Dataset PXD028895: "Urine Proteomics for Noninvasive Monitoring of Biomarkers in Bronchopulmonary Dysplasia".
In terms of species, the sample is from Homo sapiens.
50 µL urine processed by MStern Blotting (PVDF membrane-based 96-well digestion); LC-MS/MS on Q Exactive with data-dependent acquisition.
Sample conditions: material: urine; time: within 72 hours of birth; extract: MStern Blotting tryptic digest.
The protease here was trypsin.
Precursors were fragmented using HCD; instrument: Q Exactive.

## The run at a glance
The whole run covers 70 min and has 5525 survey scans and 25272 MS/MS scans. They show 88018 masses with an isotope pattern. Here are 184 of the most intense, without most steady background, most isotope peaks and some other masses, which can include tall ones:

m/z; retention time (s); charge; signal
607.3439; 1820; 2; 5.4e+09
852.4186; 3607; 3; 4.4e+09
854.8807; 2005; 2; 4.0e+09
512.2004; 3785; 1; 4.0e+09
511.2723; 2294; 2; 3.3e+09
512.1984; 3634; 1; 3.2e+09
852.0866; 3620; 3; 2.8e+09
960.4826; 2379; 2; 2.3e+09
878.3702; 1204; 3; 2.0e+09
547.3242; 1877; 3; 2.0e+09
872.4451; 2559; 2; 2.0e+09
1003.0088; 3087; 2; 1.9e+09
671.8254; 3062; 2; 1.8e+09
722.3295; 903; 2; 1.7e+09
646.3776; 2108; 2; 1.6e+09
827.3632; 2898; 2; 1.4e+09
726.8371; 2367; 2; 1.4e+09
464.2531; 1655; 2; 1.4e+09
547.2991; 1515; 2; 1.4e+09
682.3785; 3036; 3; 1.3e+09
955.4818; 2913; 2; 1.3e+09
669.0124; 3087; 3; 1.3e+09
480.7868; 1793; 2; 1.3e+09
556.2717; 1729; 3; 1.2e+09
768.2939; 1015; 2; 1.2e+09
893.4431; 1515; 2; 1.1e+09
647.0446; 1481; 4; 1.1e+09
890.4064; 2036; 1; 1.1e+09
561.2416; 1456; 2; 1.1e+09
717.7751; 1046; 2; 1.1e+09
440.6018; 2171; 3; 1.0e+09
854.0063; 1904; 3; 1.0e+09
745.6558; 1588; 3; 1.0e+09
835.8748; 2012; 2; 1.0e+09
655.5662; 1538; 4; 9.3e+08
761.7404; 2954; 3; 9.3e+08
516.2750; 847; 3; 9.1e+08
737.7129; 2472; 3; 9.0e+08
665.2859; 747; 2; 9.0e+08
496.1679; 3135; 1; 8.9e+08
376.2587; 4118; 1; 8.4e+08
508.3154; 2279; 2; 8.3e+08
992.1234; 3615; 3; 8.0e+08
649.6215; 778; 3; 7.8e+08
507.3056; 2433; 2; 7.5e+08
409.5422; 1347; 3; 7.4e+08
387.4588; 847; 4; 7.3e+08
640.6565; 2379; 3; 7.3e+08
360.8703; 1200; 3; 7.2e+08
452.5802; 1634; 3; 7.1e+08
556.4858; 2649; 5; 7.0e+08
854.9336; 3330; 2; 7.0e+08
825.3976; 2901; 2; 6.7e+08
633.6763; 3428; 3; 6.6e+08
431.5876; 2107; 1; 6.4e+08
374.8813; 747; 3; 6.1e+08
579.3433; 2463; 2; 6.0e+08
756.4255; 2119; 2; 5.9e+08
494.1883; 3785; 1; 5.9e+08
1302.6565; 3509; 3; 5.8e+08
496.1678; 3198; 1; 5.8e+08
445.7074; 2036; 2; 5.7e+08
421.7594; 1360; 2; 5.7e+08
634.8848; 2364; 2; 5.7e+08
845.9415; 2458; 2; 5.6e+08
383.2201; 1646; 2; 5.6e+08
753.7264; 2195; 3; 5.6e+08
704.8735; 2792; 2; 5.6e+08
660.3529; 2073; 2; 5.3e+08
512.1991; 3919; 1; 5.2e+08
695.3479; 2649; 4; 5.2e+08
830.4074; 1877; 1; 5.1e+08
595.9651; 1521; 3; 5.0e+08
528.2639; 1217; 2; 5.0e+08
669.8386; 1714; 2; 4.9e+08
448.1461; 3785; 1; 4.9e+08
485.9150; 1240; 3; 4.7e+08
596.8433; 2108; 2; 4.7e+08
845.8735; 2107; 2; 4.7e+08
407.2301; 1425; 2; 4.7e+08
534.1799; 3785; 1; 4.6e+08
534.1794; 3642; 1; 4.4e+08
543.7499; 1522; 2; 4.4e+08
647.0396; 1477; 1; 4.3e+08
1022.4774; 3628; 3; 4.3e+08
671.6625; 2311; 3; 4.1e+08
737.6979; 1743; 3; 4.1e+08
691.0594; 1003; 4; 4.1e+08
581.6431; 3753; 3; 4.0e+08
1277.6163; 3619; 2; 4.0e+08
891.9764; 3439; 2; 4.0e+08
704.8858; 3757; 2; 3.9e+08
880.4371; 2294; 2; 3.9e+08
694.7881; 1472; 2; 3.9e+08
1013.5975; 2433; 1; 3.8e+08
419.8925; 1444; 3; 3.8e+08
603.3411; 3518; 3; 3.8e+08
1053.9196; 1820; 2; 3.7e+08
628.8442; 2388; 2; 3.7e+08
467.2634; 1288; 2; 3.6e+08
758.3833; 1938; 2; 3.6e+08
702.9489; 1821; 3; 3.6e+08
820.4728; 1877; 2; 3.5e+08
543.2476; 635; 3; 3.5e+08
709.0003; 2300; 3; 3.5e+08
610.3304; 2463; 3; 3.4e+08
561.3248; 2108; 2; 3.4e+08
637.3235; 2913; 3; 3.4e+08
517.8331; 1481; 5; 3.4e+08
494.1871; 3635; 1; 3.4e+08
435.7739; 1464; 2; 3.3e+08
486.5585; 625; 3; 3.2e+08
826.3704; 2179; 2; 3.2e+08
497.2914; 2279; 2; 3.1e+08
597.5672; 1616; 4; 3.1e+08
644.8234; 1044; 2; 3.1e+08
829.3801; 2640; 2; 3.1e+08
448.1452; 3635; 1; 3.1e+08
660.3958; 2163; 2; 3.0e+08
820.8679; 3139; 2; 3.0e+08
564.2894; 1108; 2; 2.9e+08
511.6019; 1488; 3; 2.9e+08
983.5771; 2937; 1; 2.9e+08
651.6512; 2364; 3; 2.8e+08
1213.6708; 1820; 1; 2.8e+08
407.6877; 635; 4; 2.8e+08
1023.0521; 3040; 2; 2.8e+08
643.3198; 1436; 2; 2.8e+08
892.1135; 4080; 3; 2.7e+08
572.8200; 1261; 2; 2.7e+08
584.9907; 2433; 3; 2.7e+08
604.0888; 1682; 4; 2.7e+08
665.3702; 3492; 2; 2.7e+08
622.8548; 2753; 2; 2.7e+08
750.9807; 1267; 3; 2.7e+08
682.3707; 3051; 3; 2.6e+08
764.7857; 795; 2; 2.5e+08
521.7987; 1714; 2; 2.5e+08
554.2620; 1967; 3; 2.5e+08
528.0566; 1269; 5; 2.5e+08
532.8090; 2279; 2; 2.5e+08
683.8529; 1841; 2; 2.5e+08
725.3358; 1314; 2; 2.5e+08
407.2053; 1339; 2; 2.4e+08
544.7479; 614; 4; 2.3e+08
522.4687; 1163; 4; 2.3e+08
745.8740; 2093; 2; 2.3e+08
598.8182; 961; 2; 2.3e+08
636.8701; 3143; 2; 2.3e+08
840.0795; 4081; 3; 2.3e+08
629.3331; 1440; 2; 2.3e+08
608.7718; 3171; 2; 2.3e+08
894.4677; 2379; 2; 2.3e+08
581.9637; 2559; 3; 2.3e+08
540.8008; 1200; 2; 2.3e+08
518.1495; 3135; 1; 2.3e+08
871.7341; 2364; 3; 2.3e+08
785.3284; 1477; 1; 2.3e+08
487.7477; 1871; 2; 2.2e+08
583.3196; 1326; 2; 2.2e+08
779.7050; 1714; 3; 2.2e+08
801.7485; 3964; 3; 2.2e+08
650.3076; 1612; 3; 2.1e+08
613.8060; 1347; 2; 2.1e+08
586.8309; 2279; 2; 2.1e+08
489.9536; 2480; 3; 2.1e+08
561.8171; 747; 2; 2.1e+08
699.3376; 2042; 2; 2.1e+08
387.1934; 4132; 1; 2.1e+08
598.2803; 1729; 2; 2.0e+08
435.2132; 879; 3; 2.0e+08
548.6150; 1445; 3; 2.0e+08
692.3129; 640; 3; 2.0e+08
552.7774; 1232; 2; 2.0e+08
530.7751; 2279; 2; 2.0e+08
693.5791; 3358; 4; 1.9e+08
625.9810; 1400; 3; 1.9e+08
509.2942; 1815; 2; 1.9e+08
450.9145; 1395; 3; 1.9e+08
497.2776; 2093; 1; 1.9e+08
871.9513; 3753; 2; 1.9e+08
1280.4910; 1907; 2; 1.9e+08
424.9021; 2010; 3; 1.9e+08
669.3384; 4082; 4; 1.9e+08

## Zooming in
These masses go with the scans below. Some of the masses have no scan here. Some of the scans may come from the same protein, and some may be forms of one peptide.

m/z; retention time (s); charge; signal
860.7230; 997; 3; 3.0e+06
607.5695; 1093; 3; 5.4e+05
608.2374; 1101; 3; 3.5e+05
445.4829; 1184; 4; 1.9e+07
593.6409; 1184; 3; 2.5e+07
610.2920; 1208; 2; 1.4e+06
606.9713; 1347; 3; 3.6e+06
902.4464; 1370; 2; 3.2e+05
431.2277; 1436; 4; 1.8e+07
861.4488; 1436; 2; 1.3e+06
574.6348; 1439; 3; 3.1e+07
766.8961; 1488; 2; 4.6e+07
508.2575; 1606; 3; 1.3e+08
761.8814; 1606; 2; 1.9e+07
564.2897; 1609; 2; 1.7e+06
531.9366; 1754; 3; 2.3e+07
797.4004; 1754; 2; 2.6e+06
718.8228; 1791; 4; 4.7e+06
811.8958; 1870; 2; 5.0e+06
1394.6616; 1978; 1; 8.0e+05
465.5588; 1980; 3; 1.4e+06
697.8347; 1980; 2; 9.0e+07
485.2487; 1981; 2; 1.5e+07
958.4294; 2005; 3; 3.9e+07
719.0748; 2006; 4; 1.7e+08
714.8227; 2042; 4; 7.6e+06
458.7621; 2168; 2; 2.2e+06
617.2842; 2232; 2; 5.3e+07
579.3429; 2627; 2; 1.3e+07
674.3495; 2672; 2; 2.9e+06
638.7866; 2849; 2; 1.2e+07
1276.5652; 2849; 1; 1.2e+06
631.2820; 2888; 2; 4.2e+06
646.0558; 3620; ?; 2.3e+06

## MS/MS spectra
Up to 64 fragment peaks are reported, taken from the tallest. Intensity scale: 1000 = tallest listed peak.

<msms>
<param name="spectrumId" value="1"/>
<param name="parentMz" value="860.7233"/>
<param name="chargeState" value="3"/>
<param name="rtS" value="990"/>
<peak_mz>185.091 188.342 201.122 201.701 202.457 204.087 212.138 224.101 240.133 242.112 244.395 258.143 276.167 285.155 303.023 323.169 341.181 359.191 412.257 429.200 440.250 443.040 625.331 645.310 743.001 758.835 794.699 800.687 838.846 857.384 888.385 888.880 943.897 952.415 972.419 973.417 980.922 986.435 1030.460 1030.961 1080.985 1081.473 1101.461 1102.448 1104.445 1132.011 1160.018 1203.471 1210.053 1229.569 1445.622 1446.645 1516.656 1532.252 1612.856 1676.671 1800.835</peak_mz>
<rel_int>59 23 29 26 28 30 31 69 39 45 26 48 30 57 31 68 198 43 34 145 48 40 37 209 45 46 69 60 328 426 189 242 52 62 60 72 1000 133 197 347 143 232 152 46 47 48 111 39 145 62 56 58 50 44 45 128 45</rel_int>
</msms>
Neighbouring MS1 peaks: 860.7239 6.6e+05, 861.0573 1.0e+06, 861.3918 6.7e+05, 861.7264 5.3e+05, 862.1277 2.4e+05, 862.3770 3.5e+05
Interpreted peaks: 276.167 -> y2, 359.191 -> y6++, 1516.656 -> y14, 758.835 -> y14++, 888.385 -> b16++, 1160.018 -> y21-H2O++, 888.880 -> b16++ M+1
Leading candidate: Q[+0.9840]LC[+57.0215]SRSRSSSGSSPC[+57.0215]HSWSPATR with an M+1 precursor
Reliability: uncertain, 40%
Other contenders: QLC[+57.0215]SRSRSSSGSSPC[+57.0215]HSWSPATR with an M+2 precursor, outside chance, 5%
A deamidated peptide is hard to tell from a heavier isotope of the unmodified one.
Source protein: Peroxisome proliferator-activated receptor gamma coactivator 1-beta (PPARGC1B, Q86YN6), if the peptide is right

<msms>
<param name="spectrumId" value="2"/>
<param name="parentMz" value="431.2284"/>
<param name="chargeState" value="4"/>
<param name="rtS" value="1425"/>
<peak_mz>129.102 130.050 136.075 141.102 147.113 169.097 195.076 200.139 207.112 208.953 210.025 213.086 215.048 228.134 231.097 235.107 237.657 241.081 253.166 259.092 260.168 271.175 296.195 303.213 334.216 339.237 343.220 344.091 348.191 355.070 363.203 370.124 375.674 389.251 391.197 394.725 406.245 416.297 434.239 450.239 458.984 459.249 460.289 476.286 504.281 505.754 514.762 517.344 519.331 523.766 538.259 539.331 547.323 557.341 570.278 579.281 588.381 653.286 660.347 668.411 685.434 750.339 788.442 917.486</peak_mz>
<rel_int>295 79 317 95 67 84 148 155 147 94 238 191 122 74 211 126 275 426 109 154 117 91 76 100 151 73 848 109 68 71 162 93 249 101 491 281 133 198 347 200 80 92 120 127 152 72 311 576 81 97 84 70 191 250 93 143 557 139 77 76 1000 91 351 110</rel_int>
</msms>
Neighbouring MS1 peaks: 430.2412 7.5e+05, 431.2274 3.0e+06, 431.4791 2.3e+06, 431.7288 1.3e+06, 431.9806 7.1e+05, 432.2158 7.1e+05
Interpreted peaks: 147.113 -> y1, 303.213 -> y2, 416.297 -> y3, 517.344 -> y4, 588.381 -> y5, 685.434 -> y6, 343.220 -> y6++, 788.442 -> y7, 394.725 -> y7++, 917.486 -> y8, 459.249 -> y8++, 523.766 -> y9++, 200.139 -> b2, 271.175 -> b3, 434.239 -> b4, 547.323 -> b5, 129.102 -> y1-H2O, 668.411 -> y6-NH3, 334.216 -> y6-H2O++, 450.239 -> y8-H2O++, 514.762 -> y9-H2O++, 579.281 -> y10-H2O++, 253.166 -> b3-H2O, 406.245 -> a4, 519.331 -> a5, 141.102 -> int(PA-CO), 169.097 -> int(PA), 207.112 -> int(AY-CO), 231.097 -> int(EE-CO), 235.107 -> int(AY), 241.081 -> int(EE-H2O), 259.092 -> int(EE), 348.191 -> int(AYL), 363.203 -> int(KAY), 476.286 -> int(KAYL), 539.331 -> int(PATLR), 136.075 -> immonium Y
Leading candidate: AKAYLEEECPATLRK
Reliability: secure, 99%
Source protein: Zinc-alpha-2-glycoprotein (AZGP1, P25311)

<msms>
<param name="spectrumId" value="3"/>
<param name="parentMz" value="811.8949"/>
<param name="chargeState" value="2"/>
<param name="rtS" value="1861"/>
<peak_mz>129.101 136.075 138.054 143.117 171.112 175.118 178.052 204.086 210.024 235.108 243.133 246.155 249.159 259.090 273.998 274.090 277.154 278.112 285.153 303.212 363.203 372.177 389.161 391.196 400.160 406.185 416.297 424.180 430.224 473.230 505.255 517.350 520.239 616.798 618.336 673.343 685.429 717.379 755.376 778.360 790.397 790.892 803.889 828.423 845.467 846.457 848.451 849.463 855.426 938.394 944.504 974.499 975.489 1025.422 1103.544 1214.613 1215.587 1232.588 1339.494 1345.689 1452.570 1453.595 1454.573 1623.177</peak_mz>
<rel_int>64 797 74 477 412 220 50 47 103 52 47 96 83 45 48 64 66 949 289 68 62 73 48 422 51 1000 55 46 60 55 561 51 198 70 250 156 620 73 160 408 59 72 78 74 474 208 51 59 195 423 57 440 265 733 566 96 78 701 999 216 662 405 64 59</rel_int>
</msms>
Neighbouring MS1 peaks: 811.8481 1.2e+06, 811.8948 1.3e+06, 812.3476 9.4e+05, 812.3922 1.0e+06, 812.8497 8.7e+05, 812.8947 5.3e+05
Compared with scan 2, this peptide measures about 99.11 Da lighter. Recurring here: that scan's y2, y3, y4 and y6.
Interpreted peaks: 303.212 -> y2, 416.297 -> y3, 517.350 -> y4, 685.429 -> y6, 845.467 -> y7, 974.499 -> y8, 1103.544 -> y9, 1232.588 -> y10, 616.798 -> y10++, 1345.689 -> y11, 673.343 -> y11++, 278.112 -> b2, 391.196 -> b3, 520.239 -> b4, 129.101 -> y1-H2O, 363.203 -> a3, 372.177 -> int(LEE), 136.075 -> immonium Y
Leading candidate: [+43.0058]-AYLEEEC[+57.0215]PATLRK
Reliability: probable, 85%
Source protein: Zinc-alpha-2-glycoprotein (AZGP1, P25311)

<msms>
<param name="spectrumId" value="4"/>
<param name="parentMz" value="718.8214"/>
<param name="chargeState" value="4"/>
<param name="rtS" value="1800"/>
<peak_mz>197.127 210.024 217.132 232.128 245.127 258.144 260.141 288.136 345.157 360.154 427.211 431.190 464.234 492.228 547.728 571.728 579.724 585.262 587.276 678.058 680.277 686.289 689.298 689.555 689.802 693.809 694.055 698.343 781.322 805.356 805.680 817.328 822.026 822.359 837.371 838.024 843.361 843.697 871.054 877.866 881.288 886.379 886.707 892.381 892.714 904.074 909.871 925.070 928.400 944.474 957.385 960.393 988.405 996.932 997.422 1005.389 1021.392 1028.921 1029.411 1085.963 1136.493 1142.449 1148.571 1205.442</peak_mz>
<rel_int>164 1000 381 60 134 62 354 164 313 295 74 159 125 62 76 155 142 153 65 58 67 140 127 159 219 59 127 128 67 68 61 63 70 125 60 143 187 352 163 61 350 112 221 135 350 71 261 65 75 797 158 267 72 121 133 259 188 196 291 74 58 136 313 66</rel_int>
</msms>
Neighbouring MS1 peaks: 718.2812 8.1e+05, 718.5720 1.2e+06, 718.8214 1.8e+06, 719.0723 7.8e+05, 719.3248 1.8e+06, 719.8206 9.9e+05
Interpreted peaks: no ion series assigned
Leading candidate: not identified

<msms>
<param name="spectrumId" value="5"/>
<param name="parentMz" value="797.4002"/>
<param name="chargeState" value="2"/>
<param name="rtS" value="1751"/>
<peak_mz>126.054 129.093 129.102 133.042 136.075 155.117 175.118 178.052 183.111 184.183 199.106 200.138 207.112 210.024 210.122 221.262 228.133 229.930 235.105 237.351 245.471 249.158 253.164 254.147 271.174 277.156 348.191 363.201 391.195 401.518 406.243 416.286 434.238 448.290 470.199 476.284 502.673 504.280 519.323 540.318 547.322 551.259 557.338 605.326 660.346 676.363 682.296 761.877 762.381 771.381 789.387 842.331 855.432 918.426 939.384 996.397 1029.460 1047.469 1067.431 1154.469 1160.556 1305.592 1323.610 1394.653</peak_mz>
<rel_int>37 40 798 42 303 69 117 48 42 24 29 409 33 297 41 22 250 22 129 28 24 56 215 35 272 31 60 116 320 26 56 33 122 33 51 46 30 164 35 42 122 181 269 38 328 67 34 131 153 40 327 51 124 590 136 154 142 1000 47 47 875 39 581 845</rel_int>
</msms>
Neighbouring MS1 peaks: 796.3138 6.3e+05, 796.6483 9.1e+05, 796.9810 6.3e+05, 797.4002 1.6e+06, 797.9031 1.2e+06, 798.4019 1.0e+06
Relative to scan 2, this peptide measures about 128.10 Da lighter. Recurring here: scan 2's b2, b3, b4 and b5. Moved by the same mass: scan 2's y2 to 175.118 (y1 here), y6 to 557.338 (y5 here), y7 to 660.346 (y6 here), y8 to 789.387 (y7 here).
Interpreted peaks: 175.118 -> y1, 557.338 -> y5, 660.346 -> y6, 789.387 -> y7, 918.426 -> y8, 1047.469 -> y9, 1160.556 -> y10, 1323.610 -> y11, 1394.653 -> y12, 761.877 -> y13++, 200.138 -> b2, 271.174 -> b3, 434.238 -> b4, 547.322 -> b5, 676.363 -> b6, 771.381 -> y7-H2O, 1029.460 -> y9-H2O, 183.111 -> b2-NH3, 253.164 -> b3-H2O, 254.147 -> b3-NH3, 406.243 -> a4, 519.323 -> a5, 207.112 -> int(AY-CO), 235.105 -> int(AY), 348.191 -> int(AYL), 363.201 -> int(KAY), 476.284 -> int(KAYL), 136.075 -> immonium Y, 762.381 -> y13++ M+1
Leading candidate: AKAYLEEECPATLR
Reliability: secure, 99%
Source protein: Zinc-alpha-2-glycoprotein (AZGP1, P25311)

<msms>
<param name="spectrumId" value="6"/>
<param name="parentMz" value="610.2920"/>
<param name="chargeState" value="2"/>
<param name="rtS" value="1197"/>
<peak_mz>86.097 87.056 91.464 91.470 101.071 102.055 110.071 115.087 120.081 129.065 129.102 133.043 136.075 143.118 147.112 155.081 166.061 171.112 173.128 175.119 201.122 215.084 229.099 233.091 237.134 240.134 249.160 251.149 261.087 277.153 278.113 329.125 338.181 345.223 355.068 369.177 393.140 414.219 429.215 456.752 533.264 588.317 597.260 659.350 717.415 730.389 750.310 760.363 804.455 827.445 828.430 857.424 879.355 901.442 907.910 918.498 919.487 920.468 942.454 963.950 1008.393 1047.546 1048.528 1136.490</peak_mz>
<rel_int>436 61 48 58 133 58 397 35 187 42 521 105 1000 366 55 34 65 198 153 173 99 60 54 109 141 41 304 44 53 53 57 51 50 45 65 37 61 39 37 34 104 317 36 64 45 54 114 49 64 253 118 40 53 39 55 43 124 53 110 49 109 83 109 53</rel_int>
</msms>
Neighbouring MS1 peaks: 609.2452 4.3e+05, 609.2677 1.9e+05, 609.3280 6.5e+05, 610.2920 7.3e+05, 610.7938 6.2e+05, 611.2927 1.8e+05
Interpreted peaks: 147.112 -> y1, 588.317 -> y5, 659.350 -> y6, 730.389 -> y7, 827.445 -> y8, 414.219 -> y8++, 942.454 -> y9, 278.113 -> b2, 393.140 -> b3, 129.102 -> y1-H2O, 261.087 -> b2-NH3, 240.134 -> int(PAA), 329.125 -> int(APC[+57.0215]), 86.097 -> immonium L/I, 87.056 -> immonium N, 133.043 -> immonium C(cam), 136.075 -> immonium Y
Leading candidate: YNDPAAPC[+57.0215]ALK
Reliability: secure, 99%
Source protein: ADAMTS-like protein 3 (ADAMTSL3, P82987)

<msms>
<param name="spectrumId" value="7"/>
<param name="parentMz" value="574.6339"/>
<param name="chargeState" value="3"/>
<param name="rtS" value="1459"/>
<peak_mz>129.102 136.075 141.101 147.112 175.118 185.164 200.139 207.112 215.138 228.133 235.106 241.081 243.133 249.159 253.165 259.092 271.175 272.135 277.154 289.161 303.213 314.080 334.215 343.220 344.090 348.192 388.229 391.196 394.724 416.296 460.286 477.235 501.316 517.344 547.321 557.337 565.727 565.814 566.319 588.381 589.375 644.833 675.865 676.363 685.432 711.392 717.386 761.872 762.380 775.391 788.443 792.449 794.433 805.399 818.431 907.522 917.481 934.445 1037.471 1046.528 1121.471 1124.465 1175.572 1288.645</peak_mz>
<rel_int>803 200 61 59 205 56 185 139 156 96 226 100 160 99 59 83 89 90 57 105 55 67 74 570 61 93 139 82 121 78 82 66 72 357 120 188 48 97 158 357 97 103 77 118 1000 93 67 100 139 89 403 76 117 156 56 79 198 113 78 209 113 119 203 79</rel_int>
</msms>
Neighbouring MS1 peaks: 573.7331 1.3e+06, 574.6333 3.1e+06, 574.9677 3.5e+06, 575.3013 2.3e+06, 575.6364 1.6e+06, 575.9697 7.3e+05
The same neutral mass as scan 2, in a different charge state. Shared peaks include scan 2's y3, y4, y5, y6, y6++, y7, y7++ and y8.
Interpreted peaks: 147.112 -> y1, 303.213 -> y2, 416.296 -> y3, 517.344 -> y4, 588.381 -> y5, 685.432 -> y6, 343.220 -> y6++, 788.443 -> y7, 394.724 -> y7++, 917.481 -> y8, 1046.528 -> y9, 1175.572 -> y10, 1288.645 -> y11, 644.833 -> y11++, 761.872 -> y13++, 200.139 -> b2, 271.175 -> b3, 547.321 -> b5, 676.363 -> b6, 805.399 -> b7, 934.445 -> b8, 129.102 -> y1-H2O, 334.215 -> y6-H2O++, 253.165 -> b3-H2O, 207.112 -> int(AY-CO), 215.138 -> int(TL), 235.106 -> int(AY), 241.081 -> int(EE-H2O), 243.133 -> int(LE), 249.159 -> int(YL-CO), 259.092 -> int(EE), 277.154 -> int(YL), 348.192 -> int(AYL), 477.235 -> int(AYLE), 136.075 -> immonium Y, 762.380 -> y13++ M+1
Leading candidate: AKAYLEEECPATLRK
Reliability: secure, 99%
Source protein: Zinc-alpha-2-glycoprotein (AZGP1, P25311)

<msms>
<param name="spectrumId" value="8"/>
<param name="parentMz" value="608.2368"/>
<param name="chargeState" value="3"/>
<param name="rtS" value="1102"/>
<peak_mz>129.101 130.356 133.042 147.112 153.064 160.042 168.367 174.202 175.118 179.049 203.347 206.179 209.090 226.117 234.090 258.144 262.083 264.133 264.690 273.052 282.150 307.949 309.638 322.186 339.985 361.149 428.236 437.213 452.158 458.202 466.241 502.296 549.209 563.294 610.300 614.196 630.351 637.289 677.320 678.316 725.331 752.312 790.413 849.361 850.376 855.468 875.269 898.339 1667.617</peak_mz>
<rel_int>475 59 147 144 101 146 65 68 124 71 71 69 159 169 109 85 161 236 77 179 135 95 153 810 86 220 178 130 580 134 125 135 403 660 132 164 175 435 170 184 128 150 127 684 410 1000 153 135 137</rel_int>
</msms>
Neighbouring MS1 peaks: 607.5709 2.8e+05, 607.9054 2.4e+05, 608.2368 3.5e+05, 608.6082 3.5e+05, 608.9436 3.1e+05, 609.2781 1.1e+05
Interpreted peaks: 175.118 -> y1, 322.186 -> y2, 437.213 -> y3, 637.289 -> y5, 752.312 -> y6, 849.361 -> y7, 262.083 -> b2, 875.269 -> b7, 234.090 -> a2, 133.042 -> immonium C(cam)
Leading candidate: TC[+57.0215]SNHDC[+57.0215]PPDAEDFR with an M+2 precursor
Reliability: secure, 99%
Source protein: ADAMTS-like protein 3 (ADAMTSL3, P82987)

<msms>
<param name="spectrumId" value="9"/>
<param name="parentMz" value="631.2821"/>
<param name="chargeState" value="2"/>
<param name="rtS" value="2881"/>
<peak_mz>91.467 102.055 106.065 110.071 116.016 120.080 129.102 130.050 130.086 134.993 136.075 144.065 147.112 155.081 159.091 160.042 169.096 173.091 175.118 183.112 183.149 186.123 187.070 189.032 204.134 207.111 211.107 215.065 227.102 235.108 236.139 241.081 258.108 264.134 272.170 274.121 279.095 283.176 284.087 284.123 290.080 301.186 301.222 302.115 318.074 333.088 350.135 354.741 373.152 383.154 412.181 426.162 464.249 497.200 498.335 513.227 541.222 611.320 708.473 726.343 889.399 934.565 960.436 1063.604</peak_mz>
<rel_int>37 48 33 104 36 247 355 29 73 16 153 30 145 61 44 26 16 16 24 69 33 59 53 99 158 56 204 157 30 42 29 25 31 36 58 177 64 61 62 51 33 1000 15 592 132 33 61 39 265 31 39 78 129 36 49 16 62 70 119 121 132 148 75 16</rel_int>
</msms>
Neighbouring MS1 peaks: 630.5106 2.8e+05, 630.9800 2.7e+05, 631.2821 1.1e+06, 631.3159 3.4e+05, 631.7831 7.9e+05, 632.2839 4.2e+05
Interpreted peaks: 147.112 -> y1, 204.134 -> y2, 301.186 -> y3, 464.249 -> y4, 611.320 -> y5, 726.343 -> y6, 889.399 -> y7, 960.436 -> y8, 189.032 -> b1, 302.115 -> b2, 373.152 -> b3, 129.102 -> y1-H2O, 130.086 -> y1-NH3, 186.123 -> y2-H2O, 283.176 -> y3-H2O, 274.121 -> a2, 155.081 -> int(PG), 207.111 -> int(AY-CO), 235.108 -> int(AY), 279.095 -> int(YD), 350.135 -> int(AYD), 426.162 -> int(YDF), 497.200 -> int(AYDF), 120.080 -> immonium F, 136.075 -> immonium Y
Leading candidate: [+27.9949]-C[+57.0215]LAYDFYPGK
Reliability: probable, 90%
Source protein: Zinc-alpha-2-glycoprotein (AZGP1, P25311)

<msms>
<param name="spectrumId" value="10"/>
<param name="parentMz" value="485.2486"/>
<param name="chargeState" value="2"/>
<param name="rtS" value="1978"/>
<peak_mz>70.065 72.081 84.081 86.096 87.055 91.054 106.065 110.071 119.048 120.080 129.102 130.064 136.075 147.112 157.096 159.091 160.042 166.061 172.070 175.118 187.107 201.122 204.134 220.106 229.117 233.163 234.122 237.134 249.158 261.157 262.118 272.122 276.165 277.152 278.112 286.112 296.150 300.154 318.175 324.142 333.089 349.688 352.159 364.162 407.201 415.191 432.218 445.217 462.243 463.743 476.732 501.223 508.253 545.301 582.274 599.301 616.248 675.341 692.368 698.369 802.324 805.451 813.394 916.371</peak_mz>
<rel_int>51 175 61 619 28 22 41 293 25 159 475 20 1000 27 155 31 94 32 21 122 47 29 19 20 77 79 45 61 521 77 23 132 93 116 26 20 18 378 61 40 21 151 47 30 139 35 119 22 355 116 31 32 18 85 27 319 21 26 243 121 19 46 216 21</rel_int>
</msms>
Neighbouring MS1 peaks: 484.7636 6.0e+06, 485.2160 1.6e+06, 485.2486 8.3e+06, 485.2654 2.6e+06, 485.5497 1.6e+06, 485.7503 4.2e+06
Interpreted peaks: 175.118 -> y1, 276.165 -> y2, 462.243 -> y3, 599.301 -> y4, 300.154 -> y4++, 698.369 -> y5, 349.688 -> y5++, 813.394 -> y6, 407.201 -> y6++, 157.096 -> b1, 272.122 -> b2, 508.253 -> b4, 445.217 -> y3-NH3, 582.274 -> y4-NH3, 129.102 -> a1, 476.732 -> p-NH3++, 237.134 -> int(VH), 296.150 -> int(HW-CO), 324.142 -> int(HW), 352.159 -> int(DVH), 72.081 -> immonium V, 86.096 -> immonium L/I, 110.071 -> immonium H, 159.091 -> immonium W
Leading candidate: [+43.0058]-IDVHWTR
Reliability: probable, 85%
Source protein: Zinc-alpha-2-glycoprotein (AZGP1, P25311)

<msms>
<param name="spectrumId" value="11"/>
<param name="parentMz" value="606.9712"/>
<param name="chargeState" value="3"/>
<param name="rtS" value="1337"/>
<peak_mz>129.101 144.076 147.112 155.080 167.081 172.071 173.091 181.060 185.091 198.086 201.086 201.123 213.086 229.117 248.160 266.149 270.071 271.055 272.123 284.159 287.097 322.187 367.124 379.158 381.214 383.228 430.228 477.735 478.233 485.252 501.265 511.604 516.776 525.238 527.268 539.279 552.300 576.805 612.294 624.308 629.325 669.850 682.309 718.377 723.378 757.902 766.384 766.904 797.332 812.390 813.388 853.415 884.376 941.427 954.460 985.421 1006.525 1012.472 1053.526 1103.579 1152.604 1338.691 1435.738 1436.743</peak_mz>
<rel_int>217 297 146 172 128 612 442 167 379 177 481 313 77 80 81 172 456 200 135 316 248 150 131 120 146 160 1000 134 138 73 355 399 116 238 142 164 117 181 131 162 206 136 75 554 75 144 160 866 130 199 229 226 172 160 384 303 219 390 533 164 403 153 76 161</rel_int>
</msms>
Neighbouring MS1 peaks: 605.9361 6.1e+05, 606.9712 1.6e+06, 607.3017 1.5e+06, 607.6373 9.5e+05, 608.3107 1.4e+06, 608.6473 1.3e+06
Interpreted peaks: 147.112 -> y1, 430.228 -> y4, 501.265 -> y5, 629.325 -> y6, 853.415 -> y8, 954.460 -> y9, 477.735 -> y9++, 527.268 -> y10++, 1152.604 -> y11, 576.805 -> y11++, 1338.691 -> y13, 669.850 -> y13++, 1435.738 -> y14, 718.377 -> y14++, 766.904 -> y15++, 511.604 -> y15+++, 172.071 -> b1, 287.097 -> b2, 1053.526 -> b10, 129.101 -> y1-H2O, 612.294 -> y6-NH3, 757.902 -> y15-H2O++, 270.071 -> b2-NH3, 367.124 -> b3-NH3, 144.076 -> a1, 155.080 -> int(PG), 167.081 -> int(PS-H2O), 185.091 -> int(PS), 201.123 -> int(VT), 213.086 -> int(DP), 266.149 -> int(PSV-H2O), 284.159 -> int(PSV), 381.214 -> int(PPSV), 383.228 -> int(PSVV), 478.233 -> y9++ M+1
Leading candidate: [+43.0058]-QDPPSVVVTSHQAPGEK
Reliability: favoured, 80%
Source protein: Zinc-alpha-2-glycoprotein (AZGP1, P25311), if the peptide is right

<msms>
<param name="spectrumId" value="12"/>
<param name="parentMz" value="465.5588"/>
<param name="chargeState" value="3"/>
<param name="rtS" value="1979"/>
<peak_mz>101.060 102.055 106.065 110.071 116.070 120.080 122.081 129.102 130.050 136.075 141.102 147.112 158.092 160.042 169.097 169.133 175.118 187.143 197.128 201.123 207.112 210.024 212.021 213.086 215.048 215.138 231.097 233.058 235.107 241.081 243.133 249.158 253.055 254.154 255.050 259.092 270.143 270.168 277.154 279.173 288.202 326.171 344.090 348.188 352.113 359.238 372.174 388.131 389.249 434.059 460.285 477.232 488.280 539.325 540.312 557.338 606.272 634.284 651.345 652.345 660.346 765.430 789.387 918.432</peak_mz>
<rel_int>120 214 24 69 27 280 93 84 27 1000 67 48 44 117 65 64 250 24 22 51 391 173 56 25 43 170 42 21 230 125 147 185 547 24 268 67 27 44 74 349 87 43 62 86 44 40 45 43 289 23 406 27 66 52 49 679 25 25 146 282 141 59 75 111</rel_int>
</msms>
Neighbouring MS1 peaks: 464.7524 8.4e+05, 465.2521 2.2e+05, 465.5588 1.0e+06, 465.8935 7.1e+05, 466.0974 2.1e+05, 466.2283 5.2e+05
Relative to scan 5, the neutral mass is about 199.13 Da lighter. Shared peaks include scan 5's y1, y5, y6, y7 and y8. Shifted by that mass: scan 5's b4 to 235.107 (b2 here), b5 to 348.188 (b3 here), b6 to 477.232 (b4 here).
Interpreted peaks: 175.118 -> y1, 288.202 -> y2, 389.249 -> y3, 460.285 -> y4, 557.338 -> y5, 279.173 -> y5++, 660.346 -> y6, 789.387 -> y7, 918.432 -> y8, 235.107 -> b2, 348.188 -> b3, 477.232 -> b4, 606.272 -> b5, 158.092 -> y1-NH3, 539.325 -> y5-H2O, 540.312 -> y5-NH3, 270.168 -> y5-H2O++, 207.112 -> a2, 141.102 -> int(PA-CO), 169.097 -> int(PA), 187.143 -> int(TL-CO), 197.128 -> int(TL-H2O), 215.048 -> int(EC-H2O), 215.138 -> int(TL), 231.097 -> int(EE-CO), 233.058 -> int(EC), 241.081 -> int(EE-H2O), 243.133 -> int(LE), 249.158 -> int(YL-CO), 259.092 -> int(EE), 270.143 -> int(PAT), 277.154 -> int(YL), 372.174 -> int(LEE), 388.131 -> int(EEE), 102.055 -> immonium E, 136.075 -> immonium Y
Leading candidate: AYLEEECPATLR
Reliability: secure, 99%
Source protein: Zinc-alpha-2-glycoprotein (AZGP1, P25311)

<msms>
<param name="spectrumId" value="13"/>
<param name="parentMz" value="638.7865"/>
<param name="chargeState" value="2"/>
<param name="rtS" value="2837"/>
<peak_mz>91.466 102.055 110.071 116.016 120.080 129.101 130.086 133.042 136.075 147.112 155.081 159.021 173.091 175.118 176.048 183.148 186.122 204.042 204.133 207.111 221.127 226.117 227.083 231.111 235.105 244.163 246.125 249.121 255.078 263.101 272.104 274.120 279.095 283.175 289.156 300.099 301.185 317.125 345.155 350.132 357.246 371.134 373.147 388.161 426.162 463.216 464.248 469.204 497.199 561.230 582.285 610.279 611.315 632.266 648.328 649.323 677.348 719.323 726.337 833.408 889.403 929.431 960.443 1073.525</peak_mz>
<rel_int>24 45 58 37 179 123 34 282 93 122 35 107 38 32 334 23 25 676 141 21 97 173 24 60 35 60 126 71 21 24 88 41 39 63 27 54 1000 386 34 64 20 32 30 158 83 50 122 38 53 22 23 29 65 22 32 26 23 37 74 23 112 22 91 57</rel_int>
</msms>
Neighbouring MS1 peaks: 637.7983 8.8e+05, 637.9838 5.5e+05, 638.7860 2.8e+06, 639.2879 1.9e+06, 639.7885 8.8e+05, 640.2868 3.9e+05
Against scan 9, this peptide measures about 15.01 Da heavier. Shared peaks include scan 9's y1, y2, y3, y4, y5, y6, y7 and y8. Moved by the same mass: scan 9's b1 to 204.042, b2 to 317.125, b3 to 388.161.
Interpreted peaks: 147.112 -> y1, 204.133 -> y2, 301.185 -> y3, 464.248 -> y4, 611.315 -> y5, 726.337 -> y6, 889.403 -> y7, 960.443 -> y8, 1073.525 -> y9, 204.042 -> b1, 317.125 -> b2, 388.161 -> b3, 129.101 -> y1-H2O, 130.086 -> y1-NH3, 186.122 -> y2-H2O, 283.175 -> y3-H2O, 176.048 -> a1, 155.081 -> int(PG), 207.111 -> int(AY-CO), 235.105 -> int(AY), 263.101 -> int(DF), 279.095 -> int(YD), 350.132 -> int(AYD), 426.162 -> int(YDF), 463.216 -> int(LAYD), 497.199 -> int(AYDF), 120.080 -> immonium F, 133.042 -> immonium C(cam), 136.075 -> immonium Y
Leading candidate: [+43.0058]-C[+57.0215]LAYDFYPGK
Reliability: probable, 90%
Source protein: Zinc-alpha-2-glycoprotein (AZGP1, P25311)

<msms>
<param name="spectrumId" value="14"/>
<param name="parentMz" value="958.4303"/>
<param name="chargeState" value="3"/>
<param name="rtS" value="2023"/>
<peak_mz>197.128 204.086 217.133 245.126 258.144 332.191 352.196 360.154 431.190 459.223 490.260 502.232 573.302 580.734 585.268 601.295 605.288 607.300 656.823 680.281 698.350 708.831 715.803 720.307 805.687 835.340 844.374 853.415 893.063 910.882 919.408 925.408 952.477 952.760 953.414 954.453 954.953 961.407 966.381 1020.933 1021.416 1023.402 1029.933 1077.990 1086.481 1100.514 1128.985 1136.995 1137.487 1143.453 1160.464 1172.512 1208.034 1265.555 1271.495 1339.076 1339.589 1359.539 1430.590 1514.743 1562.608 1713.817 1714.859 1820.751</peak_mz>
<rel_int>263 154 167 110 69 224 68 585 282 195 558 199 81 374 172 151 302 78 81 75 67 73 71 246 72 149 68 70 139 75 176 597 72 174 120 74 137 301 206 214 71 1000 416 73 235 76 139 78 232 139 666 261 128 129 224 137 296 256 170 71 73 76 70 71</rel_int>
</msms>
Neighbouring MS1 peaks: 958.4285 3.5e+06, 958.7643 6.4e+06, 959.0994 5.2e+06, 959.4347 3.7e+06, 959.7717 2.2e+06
Interpreted peaks: 332.191 -> y3, 490.260 -> y5, 605.288 -> y6, 720.307 -> y7, 835.340 -> y8, 966.381 -> y9, 1023.402 -> y10, 1160.464 -> y11, 580.734 -> y11++, 680.281 -> y13++, 1430.590 -> y14, 715.803 -> y14++, 1820.751 -> y18, 910.882 -> y18++, 961.407 -> y19++, 1029.933 -> y20++, 1086.481 -> y21++, 1136.995 -> y22++, 1172.512 -> y23++, 1208.034 -> y24++, 1265.555 -> y25++, 1339.076 -> y26++, 925.408 -> y27+++, 197.128 -> b2, 459.223 -> b4, 601.295 -> b6, 952.477 -> b9, 656.823 -> b13++, 1514.743 -> b15, 1713.817 -> b17, 954.453 -> b19++, 258.144 -> y2-NH3, 1271.495 -> y12-NH3, 1020.933 -> y20-H2O++, 1021.416 -> y20-NH3++, 573.302 -> a6, 952.760 -> p-NH3+++, 217.133 -> int(PF-CO), 245.126 -> int(PF), 352.196 -> int(TLH), 360.154 -> int(PFD), 431.190 -> int(PFDA), 954.953 -> b19++ M+1, 1339.589 -> y26++ M+1
Leading candidate: VPFDAATLHTSTAMAAQHGMDDDGTGQK
Reliability: secure, 99%
Source protein: Gelsolin (GSN, P06396)

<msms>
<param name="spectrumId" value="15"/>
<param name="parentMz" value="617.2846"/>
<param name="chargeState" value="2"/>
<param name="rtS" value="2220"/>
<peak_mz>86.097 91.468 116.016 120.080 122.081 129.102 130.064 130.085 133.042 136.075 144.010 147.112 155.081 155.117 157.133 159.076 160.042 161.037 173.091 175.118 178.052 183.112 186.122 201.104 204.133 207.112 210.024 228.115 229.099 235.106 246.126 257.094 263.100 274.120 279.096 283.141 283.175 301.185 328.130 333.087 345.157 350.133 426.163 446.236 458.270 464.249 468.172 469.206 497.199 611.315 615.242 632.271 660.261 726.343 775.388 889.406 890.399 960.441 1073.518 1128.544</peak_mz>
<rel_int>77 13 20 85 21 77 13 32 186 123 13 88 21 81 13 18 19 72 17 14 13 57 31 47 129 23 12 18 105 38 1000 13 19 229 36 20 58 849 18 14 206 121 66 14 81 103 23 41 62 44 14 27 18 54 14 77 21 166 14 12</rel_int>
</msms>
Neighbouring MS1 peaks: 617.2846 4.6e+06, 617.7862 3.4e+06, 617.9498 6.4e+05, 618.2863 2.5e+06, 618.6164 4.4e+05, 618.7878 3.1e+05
Against scan 9, this peptide measures about 28.00 Da lighter. Shared peaks include scan 9's y1, y2, y3, y4, y5, y6, y7 and y8. Moved by the same mass: scan 9's b2 to 274.120, b3 to 345.157.
Interpreted peaks: 147.112 -> y1, 204.133 -> y2, 301.185 -> y3, 464.249 -> y4, 611.315 -> y5, 726.343 -> y6, 889.406 -> y7, 960.441 -> y8, 1073.518 -> y9, 274.120 -> b2, 345.157 -> b3, 129.102 -> y1-H2O, 130.085 -> y1-NH3, 186.122 -> y2-H2O, 283.175 -> y3-H2O, 446.236 -> y4-H2O, 133.042 -> a1, 246.126 -> a2, 155.081 -> int(PG), 207.112 -> int(AY-CO), 235.106 -> int(AY), 263.100 -> int(DF), 279.096 -> int(YD), 350.133 -> int(AYD), 426.163 -> int(YDF), 497.199 -> int(AYDF), 86.097 -> immonium L/I, 120.080 -> immonium F, 136.075 -> immonium Y
Leading candidate: C[+57.0215]LAYDFYPGK
Reliability: secure, 99%
Source protein: Zinc-alpha-2-glycoprotein (AZGP1, P25311)

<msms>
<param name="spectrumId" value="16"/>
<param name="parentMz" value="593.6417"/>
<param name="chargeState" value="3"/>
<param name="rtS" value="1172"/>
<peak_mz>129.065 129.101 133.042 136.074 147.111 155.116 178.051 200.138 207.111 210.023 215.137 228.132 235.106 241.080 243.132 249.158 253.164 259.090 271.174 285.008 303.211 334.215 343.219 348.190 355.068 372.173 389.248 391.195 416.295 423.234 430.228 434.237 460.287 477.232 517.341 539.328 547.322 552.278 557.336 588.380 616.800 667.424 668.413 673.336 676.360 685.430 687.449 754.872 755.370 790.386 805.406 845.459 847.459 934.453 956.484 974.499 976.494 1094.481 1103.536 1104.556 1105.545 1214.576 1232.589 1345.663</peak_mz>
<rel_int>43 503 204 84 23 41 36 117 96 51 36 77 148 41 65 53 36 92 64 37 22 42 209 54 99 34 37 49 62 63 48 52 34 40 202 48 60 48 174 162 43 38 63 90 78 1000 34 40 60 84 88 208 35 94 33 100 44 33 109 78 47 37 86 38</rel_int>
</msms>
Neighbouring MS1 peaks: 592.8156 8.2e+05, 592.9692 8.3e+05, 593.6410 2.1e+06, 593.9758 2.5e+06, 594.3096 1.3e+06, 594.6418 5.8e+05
Compared with scan 2, this peptide measures about 57.02 Da heavier. The peaks in common include scan 2's b5, y1, y2, y3, y4, y5, y6 and y6++. Shifted by that mass, divided by the ion's charge: scan 2's y7 to 845.459, y7++ to 423.234, y8 to 974.499, y9++ to 552.278.
Interpreted peaks: 147.111 -> y1, 303.211 -> y2, 416.295 -> y3, 517.341 -> y4, 588.380 -> y5, 685.430 -> y6, 343.219 -> y6++, 845.459 -> y7, 423.234 -> y7++, 974.499 -> y8, 1103.536 -> y9, 552.278 -> y9++, 1232.589 -> y10, 616.800 -> y10++, 1345.663 -> y11, 673.336 -> y11++, 754.872 -> y12++, 790.386 -> y13++, 200.138 -> b2, 271.174 -> b3, 434.237 -> b4, 547.322 -> b5, 676.360 -> b6, 805.406 -> b7, 934.453 -> b8, 1094.481 -> b9, 129.101 -> y1-H2O, 667.424 -> y6-H2O, 668.413 -> y6-NH3, 334.215 -> y6-H2O++, 956.484 -> y8-H2O, 1214.576 -> y10-H2O, 253.164 -> b3-H2O, 207.111 -> int(AY-CO), 215.137 -> int(TL), 235.106 -> int(AY), 241.080 -> int(EE-H2O), 243.132 -> int(LE), 259.090 -> int(EE), 348.190 -> int(AYL), 372.173 -> int(LEE), 477.232 -> int(AYLE), 539.328 -> int(PATLR), 133.042 -> immonium C(cam), 136.074 -> immonium Y, 755.370 -> y12++ M+1
Leading candidate: AKAYLEEEC[+57.0215]PATLRK
Reliability: secure, 99%
Source protein: Zinc-alpha-2-glycoprotein (AZGP1, P25311)

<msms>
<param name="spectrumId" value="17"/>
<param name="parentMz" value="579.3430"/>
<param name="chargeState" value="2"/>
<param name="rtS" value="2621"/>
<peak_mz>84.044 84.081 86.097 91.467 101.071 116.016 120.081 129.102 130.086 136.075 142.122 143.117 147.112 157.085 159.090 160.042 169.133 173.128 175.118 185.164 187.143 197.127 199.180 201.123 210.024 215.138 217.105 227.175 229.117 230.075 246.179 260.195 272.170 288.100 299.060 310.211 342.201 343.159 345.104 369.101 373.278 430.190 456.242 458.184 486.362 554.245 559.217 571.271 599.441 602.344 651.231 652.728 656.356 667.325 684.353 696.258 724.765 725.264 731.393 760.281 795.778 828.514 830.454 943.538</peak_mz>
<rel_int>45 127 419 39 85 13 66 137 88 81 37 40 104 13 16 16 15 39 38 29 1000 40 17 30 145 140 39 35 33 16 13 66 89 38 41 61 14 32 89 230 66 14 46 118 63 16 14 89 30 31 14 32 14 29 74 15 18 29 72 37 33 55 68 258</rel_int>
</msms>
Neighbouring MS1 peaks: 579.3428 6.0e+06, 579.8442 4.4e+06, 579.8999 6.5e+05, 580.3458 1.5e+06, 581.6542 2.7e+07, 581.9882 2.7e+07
Interpreted peaks: 147.112 -> y1, 260.195 -> y2, 373.278 -> y3, 486.362 -> y4, 599.441 -> y5, 828.514 -> y7, 943.538 -> y8, 215.138 -> b2, 129.102 -> y1-H2O, 130.086 -> y1-NH3, 197.127 -> b2-H2O, 187.143 -> a2, 199.180 -> int(IL-CO), 201.123 -> int(LD-CO), 227.175 -> int(IL), 229.117 -> int(LD), 230.075 -> int(DN), 342.201 -> int(DIL), 343.159 -> int(LDN), 345.104 -> int(DND), 456.242 -> int(NDIL), 458.184 -> int(LDND), 84.081 -> immonium K-NH3, 86.097 -> immonium L/I
Leading candidate: TLDNDILLIK
Reliability: secure, 99%
Source protein: Trypsin-2 (PRSS2, P07478)

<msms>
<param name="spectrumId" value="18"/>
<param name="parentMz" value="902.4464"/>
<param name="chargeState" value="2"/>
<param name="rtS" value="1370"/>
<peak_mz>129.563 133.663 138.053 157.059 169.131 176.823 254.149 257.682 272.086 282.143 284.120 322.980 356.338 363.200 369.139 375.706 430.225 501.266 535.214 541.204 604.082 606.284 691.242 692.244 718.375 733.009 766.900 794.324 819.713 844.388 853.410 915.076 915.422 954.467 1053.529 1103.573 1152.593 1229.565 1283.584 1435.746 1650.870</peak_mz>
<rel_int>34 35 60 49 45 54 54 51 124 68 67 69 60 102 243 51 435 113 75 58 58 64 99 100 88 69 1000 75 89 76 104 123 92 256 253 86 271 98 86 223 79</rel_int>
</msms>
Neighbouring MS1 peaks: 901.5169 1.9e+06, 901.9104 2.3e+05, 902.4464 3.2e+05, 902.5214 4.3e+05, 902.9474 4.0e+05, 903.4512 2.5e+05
Interpreted peaks: 430.225 -> y4, 501.266 -> y5, 853.410 -> y8, 954.467 -> y9, 1053.529 -> y10, 1152.593 -> y11, 1435.746 -> y14, 718.375 -> y14++, 766.900 -> y15++, 157.059 -> b1, 272.086 -> b2, 369.139 -> b3, 535.214 -> b5-H2O, 282.143 -> int(PPS), 284.120 -> int(PGE)
Leading candidate: [+27.9949]-QDPPSVVVTSHQAPGEK
Reliability: probable, 90%
Source protein: Zinc-alpha-2-glycoprotein (AZGP1, P25311)

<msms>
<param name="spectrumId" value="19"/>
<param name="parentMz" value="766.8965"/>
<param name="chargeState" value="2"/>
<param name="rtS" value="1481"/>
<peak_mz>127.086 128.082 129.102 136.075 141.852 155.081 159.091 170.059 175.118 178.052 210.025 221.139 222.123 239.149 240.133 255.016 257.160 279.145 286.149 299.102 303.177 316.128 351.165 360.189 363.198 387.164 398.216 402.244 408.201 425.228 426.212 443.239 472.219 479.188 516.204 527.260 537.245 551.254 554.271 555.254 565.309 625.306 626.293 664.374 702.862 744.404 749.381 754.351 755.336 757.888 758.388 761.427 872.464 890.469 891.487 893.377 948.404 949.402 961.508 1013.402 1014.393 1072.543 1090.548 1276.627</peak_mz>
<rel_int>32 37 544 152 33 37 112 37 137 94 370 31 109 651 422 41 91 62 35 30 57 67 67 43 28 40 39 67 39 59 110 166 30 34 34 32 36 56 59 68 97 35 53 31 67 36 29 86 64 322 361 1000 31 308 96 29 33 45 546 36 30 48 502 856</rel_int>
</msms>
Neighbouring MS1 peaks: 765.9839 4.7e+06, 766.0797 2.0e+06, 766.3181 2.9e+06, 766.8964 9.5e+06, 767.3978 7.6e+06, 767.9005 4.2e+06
Interpreted peaks: 175.118 -> y1, 303.177 -> y2, 402.244 -> y3, 565.309 -> y4, 664.374 -> y5, 761.427 -> y6, 890.469 -> y7, 961.508 -> y8, 1090.548 -> y9, 1276.627 -> y10, 702.862 -> y11++, 257.160 -> b2, 443.239 -> b3, 286.149 -> y2-NH3, 744.404 -> y6-NH3, 872.464 -> y7-H2O, 1072.543 -> y9-H2O, 239.149 -> b2-H2O, 240.133 -> b2-NH3, 425.228 -> b3-H2O, 426.212 -> b3-NH3, 554.271 -> b4-H2O, 555.254 -> b4-NH3, 625.306 -> b5-H2O, 626.293 -> b5-NH3, 754.351 -> b6-H2O, 755.336 -> b6-NH3, 757.888 -> p-H2O++, 758.388 -> p-NH3++, 316.128 -> int(WE), 360.189 -> int(PVY), 387.164 -> int(WEA), 516.204 -> int(WEAE), 136.075 -> immonium Y, 159.091 -> immonium W
Leading candidate: QKWEAEPVYVQR
Reliability: secure, 99%
Source protein: Zinc-alpha-2-glycoprotein (AZGP1, P25311)

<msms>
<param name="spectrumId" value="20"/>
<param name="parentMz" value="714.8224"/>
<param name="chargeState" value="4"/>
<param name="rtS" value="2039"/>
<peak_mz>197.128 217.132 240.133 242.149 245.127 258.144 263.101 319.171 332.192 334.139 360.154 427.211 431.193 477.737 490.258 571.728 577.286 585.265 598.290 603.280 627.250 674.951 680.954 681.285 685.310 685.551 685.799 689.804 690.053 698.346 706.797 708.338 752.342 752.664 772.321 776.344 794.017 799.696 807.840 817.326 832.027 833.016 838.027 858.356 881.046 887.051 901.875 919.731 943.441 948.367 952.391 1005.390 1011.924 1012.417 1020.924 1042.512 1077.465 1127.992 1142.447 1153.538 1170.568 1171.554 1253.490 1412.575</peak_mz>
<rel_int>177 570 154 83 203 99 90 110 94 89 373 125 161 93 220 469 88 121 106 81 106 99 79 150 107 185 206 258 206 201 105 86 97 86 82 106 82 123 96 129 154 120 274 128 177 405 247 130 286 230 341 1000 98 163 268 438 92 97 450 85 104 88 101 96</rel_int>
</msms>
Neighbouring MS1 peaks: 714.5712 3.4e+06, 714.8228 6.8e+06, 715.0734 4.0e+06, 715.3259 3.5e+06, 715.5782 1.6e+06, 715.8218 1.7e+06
Interpreted peaks: 332.192 -> y3, 490.258 -> y5, 681.285 -> y20+++, 752.664 -> y22+++, 776.344 -> y23+++, 919.731 -> y27+++, 690.053 -> y27++++, 197.128 -> b2, 258.144 -> y2-NH3, 817.326 -> y8-H2O, 948.367 -> y9-H2O, 1005.390 -> y10-H2O, 1142.447 -> y11-H2O, 571.728 -> y11-H2O++, 1253.490 -> y12-H2O, 627.250 -> y12-H2O++, 1012.417 -> y20-H2O++, 334.139 -> int(FDA), 360.154 -> int(PFD), 431.193 -> int(PFDA), 603.280 -> int(PFDAAT)
Leading candidate: VPFDAATLHTSTAMAAQ[-17.0265]HGMDDDGTGQK
Reliability: outside chance, 30%
Source protein: Gelsolin (GSN, P06396), if the peptide is right

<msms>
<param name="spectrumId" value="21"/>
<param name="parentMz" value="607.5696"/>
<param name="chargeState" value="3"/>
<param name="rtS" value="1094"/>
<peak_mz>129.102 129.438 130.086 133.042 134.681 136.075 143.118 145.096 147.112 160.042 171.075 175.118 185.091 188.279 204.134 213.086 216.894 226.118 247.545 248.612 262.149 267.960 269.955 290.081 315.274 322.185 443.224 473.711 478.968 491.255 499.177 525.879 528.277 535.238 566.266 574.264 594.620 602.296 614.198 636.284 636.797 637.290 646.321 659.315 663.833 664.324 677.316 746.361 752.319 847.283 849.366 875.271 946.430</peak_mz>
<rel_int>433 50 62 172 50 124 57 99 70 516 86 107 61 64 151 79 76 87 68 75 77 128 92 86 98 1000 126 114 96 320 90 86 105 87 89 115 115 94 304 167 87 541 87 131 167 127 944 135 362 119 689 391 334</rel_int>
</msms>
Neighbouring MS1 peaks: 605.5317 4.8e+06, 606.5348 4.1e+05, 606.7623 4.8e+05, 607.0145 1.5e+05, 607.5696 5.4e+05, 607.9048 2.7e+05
Interpreted peaks: 175.118 -> y1, 322.185 -> y2, 637.290 -> y5, 752.319 -> y6, 849.366 -> y7, 946.430 -> y8, 473.711 -> y8++, 875.271 -> b7, 847.283 -> a7, 133.042 -> immonium C(cam)
Leading candidate: TC[+57.0215]SNHDC[+57.0215]PPDAEDFR
Reliability: secure, 99%
Source protein: ADAMTS-like protein 3 (ADAMTSL3, P82987)

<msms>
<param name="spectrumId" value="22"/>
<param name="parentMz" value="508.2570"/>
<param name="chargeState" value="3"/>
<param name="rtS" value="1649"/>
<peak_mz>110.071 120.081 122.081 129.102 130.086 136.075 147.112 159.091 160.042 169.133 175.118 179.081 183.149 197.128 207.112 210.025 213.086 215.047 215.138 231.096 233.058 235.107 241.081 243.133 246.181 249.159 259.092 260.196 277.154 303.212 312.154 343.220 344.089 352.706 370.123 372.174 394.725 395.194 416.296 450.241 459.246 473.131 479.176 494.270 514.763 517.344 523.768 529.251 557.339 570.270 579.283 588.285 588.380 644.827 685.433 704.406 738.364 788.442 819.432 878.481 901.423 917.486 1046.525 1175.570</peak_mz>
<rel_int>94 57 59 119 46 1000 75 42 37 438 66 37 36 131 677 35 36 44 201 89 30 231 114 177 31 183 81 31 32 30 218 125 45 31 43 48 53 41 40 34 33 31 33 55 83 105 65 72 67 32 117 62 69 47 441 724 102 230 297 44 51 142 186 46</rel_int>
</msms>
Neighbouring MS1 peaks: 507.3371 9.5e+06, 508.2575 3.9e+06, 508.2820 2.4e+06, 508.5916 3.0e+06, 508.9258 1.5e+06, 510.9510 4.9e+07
Against scan 3, the neutral mass is about 100.03 Da lighter. Shared peaks include that scan's y2, y3, y4 and y6.
Interpreted peaks: 147.112 -> y1, 303.212 -> y2, 416.296 -> y3, 517.344 -> y4, 588.380 -> y5, 685.433 -> y6, 343.220 -> y6++, 788.442 -> y7, 394.725 -> y7++, 917.486 -> y8, 459.246 -> y8++, 1046.525 -> y9, 523.768 -> y9++, 1175.570 -> y10, 588.285 -> y10++, 644.827 -> y11++, 235.107 -> b2, 129.102 -> y1-H2O, 130.086 -> y1-NH3, 450.241 -> y8-H2O++, 514.763 -> y9-H2O++, 579.283 -> y10-H2O++, 207.112 -> a2, 197.128 -> int(TL-H2O), 215.047 -> int(EC-H2O), 215.138 -> int(TL), 231.096 -> int(EE-CO), 233.058 -> int(EC), 241.081 -> int(EE-H2O), 243.133 -> int(LE), 249.159 -> int(YL-CO), 259.092 -> int(EE), 277.154 -> int(YL), 372.174 -> int(LEE), 136.075 -> immonium Y
Leading candidate: AYLEEECPATLRK
Reliability: secure, 99%
Source protein: Zinc-alpha-2-glycoprotein (AZGP1, P25311)

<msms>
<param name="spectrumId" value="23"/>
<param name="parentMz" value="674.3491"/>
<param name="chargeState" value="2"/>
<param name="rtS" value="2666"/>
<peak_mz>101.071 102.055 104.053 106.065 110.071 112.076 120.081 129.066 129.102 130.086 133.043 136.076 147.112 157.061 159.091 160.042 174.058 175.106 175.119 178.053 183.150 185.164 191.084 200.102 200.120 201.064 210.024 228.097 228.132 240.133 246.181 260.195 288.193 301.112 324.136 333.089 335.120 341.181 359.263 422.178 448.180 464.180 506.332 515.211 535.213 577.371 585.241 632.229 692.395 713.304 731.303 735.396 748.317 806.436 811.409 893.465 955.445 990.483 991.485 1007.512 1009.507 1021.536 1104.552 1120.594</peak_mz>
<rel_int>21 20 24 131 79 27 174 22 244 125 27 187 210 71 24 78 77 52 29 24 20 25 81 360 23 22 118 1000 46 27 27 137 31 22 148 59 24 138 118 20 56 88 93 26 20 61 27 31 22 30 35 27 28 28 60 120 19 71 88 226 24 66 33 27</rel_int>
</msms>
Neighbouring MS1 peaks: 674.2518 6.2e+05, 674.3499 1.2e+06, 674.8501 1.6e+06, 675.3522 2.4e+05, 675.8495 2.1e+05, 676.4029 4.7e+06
Interpreted peaks: 147.112 -> y1, 260.195 -> y2, 359.263 -> y3, 506.332 -> y4, 577.371 -> y5, 692.395 -> y6, 806.436 -> y7, 893.465 -> y8, 1007.512 -> y9, 1120.594 -> y10, 157.061 -> b2, 228.097 -> b3, 341.181 -> b4, 129.102 -> y1-H2O, 130.086 -> y1-NH3, 990.483 -> y9-NH3, 129.066 -> a2, 200.102 -> a3, 228.132 -> int(LN), 301.112 -> int(NDA), 448.180 -> int(NDAF), 120.081 -> immonium F, 991.485 -> y9-NH3 M+1
Leading candidate: [+27.9949]-AGALNSNDAFVLK
Reliability: probable, 90%
Source protein: Gelsolin (GSN, P06396)

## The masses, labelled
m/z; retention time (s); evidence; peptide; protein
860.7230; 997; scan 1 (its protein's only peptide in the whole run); Q[+0.9840]LC[+57.0215]SRSRSSSGSSPC[+57.0215]HSWSPATR with an M+1 precursor (only a guess); PPARGC1B, if the peptide is right (rests on one peptide)
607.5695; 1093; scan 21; TC[+57.0215]SNHDC[+57.0215]PPDAEDFR; ADAMTSL3
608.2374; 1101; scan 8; TC[+57.0215]SNHDC[+57.0215]PPDAEDFR with an M+2 precursor; ADAMTSL3
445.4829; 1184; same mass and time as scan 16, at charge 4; AKAYLEEEC[+57.0215]PATLRK; AZGP1
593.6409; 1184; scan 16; AKAYLEEEC[+57.0215]PATLRK; AZGP1
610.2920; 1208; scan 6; YNDPAAPC[+57.0215]ALK; ADAMTSL3
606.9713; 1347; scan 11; [+43.0058]-QDPPSVVVTSHQAPGEK (uncertain); AZGP1, if the peptide is right
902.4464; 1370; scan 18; [+27.9949]-QDPPSVVVTSHQAPGEK; AZGP1
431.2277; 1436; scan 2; AKAYLEEECPATLRK; AZGP1
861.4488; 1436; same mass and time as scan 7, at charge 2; AKAYLEEECPATLRK; AZGP1
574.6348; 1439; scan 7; AKAYLEEECPATLRK; AZGP1
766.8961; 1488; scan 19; QKWEAEPVYVQR; AZGP1
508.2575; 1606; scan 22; AYLEEECPATLRK; AZGP1
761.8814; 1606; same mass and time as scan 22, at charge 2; AYLEEECPATLRK; AZGP1
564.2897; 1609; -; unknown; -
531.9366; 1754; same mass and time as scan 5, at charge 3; AKAYLEEECPATLR; AZGP1
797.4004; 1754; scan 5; AKAYLEEECPATLR; AZGP1
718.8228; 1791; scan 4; unknown; -
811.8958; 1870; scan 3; [+43.0058]-AYLEEEC[+57.0215]PATLRK; AZGP1
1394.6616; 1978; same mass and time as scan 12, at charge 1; AYLEEECPATLR; AZGP1
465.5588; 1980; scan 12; AYLEEECPATLR; AZGP1
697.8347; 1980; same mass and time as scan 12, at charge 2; AYLEEECPATLR; AZGP1
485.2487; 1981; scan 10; [+43.0058]-IDVHWTR; AZGP1
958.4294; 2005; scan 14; VPFDAATLHTSTAMAAQHGMDDDGTGQK; GSN
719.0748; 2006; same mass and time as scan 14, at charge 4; VPFDAATLHTSTAMAAQHGMDDDGTGQK; GSN
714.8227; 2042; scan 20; VPFDAATLHTSTAMAAQ[-17.0265]HGMDDDGTGQK (only a guess); GSN, if the peptide is right
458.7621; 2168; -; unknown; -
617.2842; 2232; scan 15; C[+57.0215]LAYDFYPGK; AZGP1
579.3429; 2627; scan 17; TLDNDILLIK; PRSS2
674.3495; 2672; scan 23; [+27.9949]-AGALNSNDAFVLK; GSN
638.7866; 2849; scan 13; [+43.0058]-C[+57.0215]LAYDFYPGK; AZGP1
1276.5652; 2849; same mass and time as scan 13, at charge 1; [+43.0058]-C[+57.0215]LAYDFYPGK; AZGP1
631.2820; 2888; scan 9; [+27.9949]-C[+57.0215]LAYDFYPGK; AZGP1
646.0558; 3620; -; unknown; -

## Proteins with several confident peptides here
- Scans 2, 3, 5, 7, 9, 10, 12, 13, 15, 16, 18, 19 and 22: 8 peptides of Zinc-alpha-2-glycoprotein (AZGP1, P25311). These scans cover residues 166-192, 204-220 and 225-241 of its 298 residues. Scan 11 may belong here too.
- Scans 6, 8 and 21: 2 peptides of ADAMTS-like protein 3 (ADAMTSL3, P82987). These scans cover residues 117-131 and 154-164 of its 1691 residues.
- Scans 14 and 23: 2 peptides of Gelsolin (GSN, P06396). These scans cover residues 420-447 and 585-597 of its 782 residues. Scan 20 may belong here too.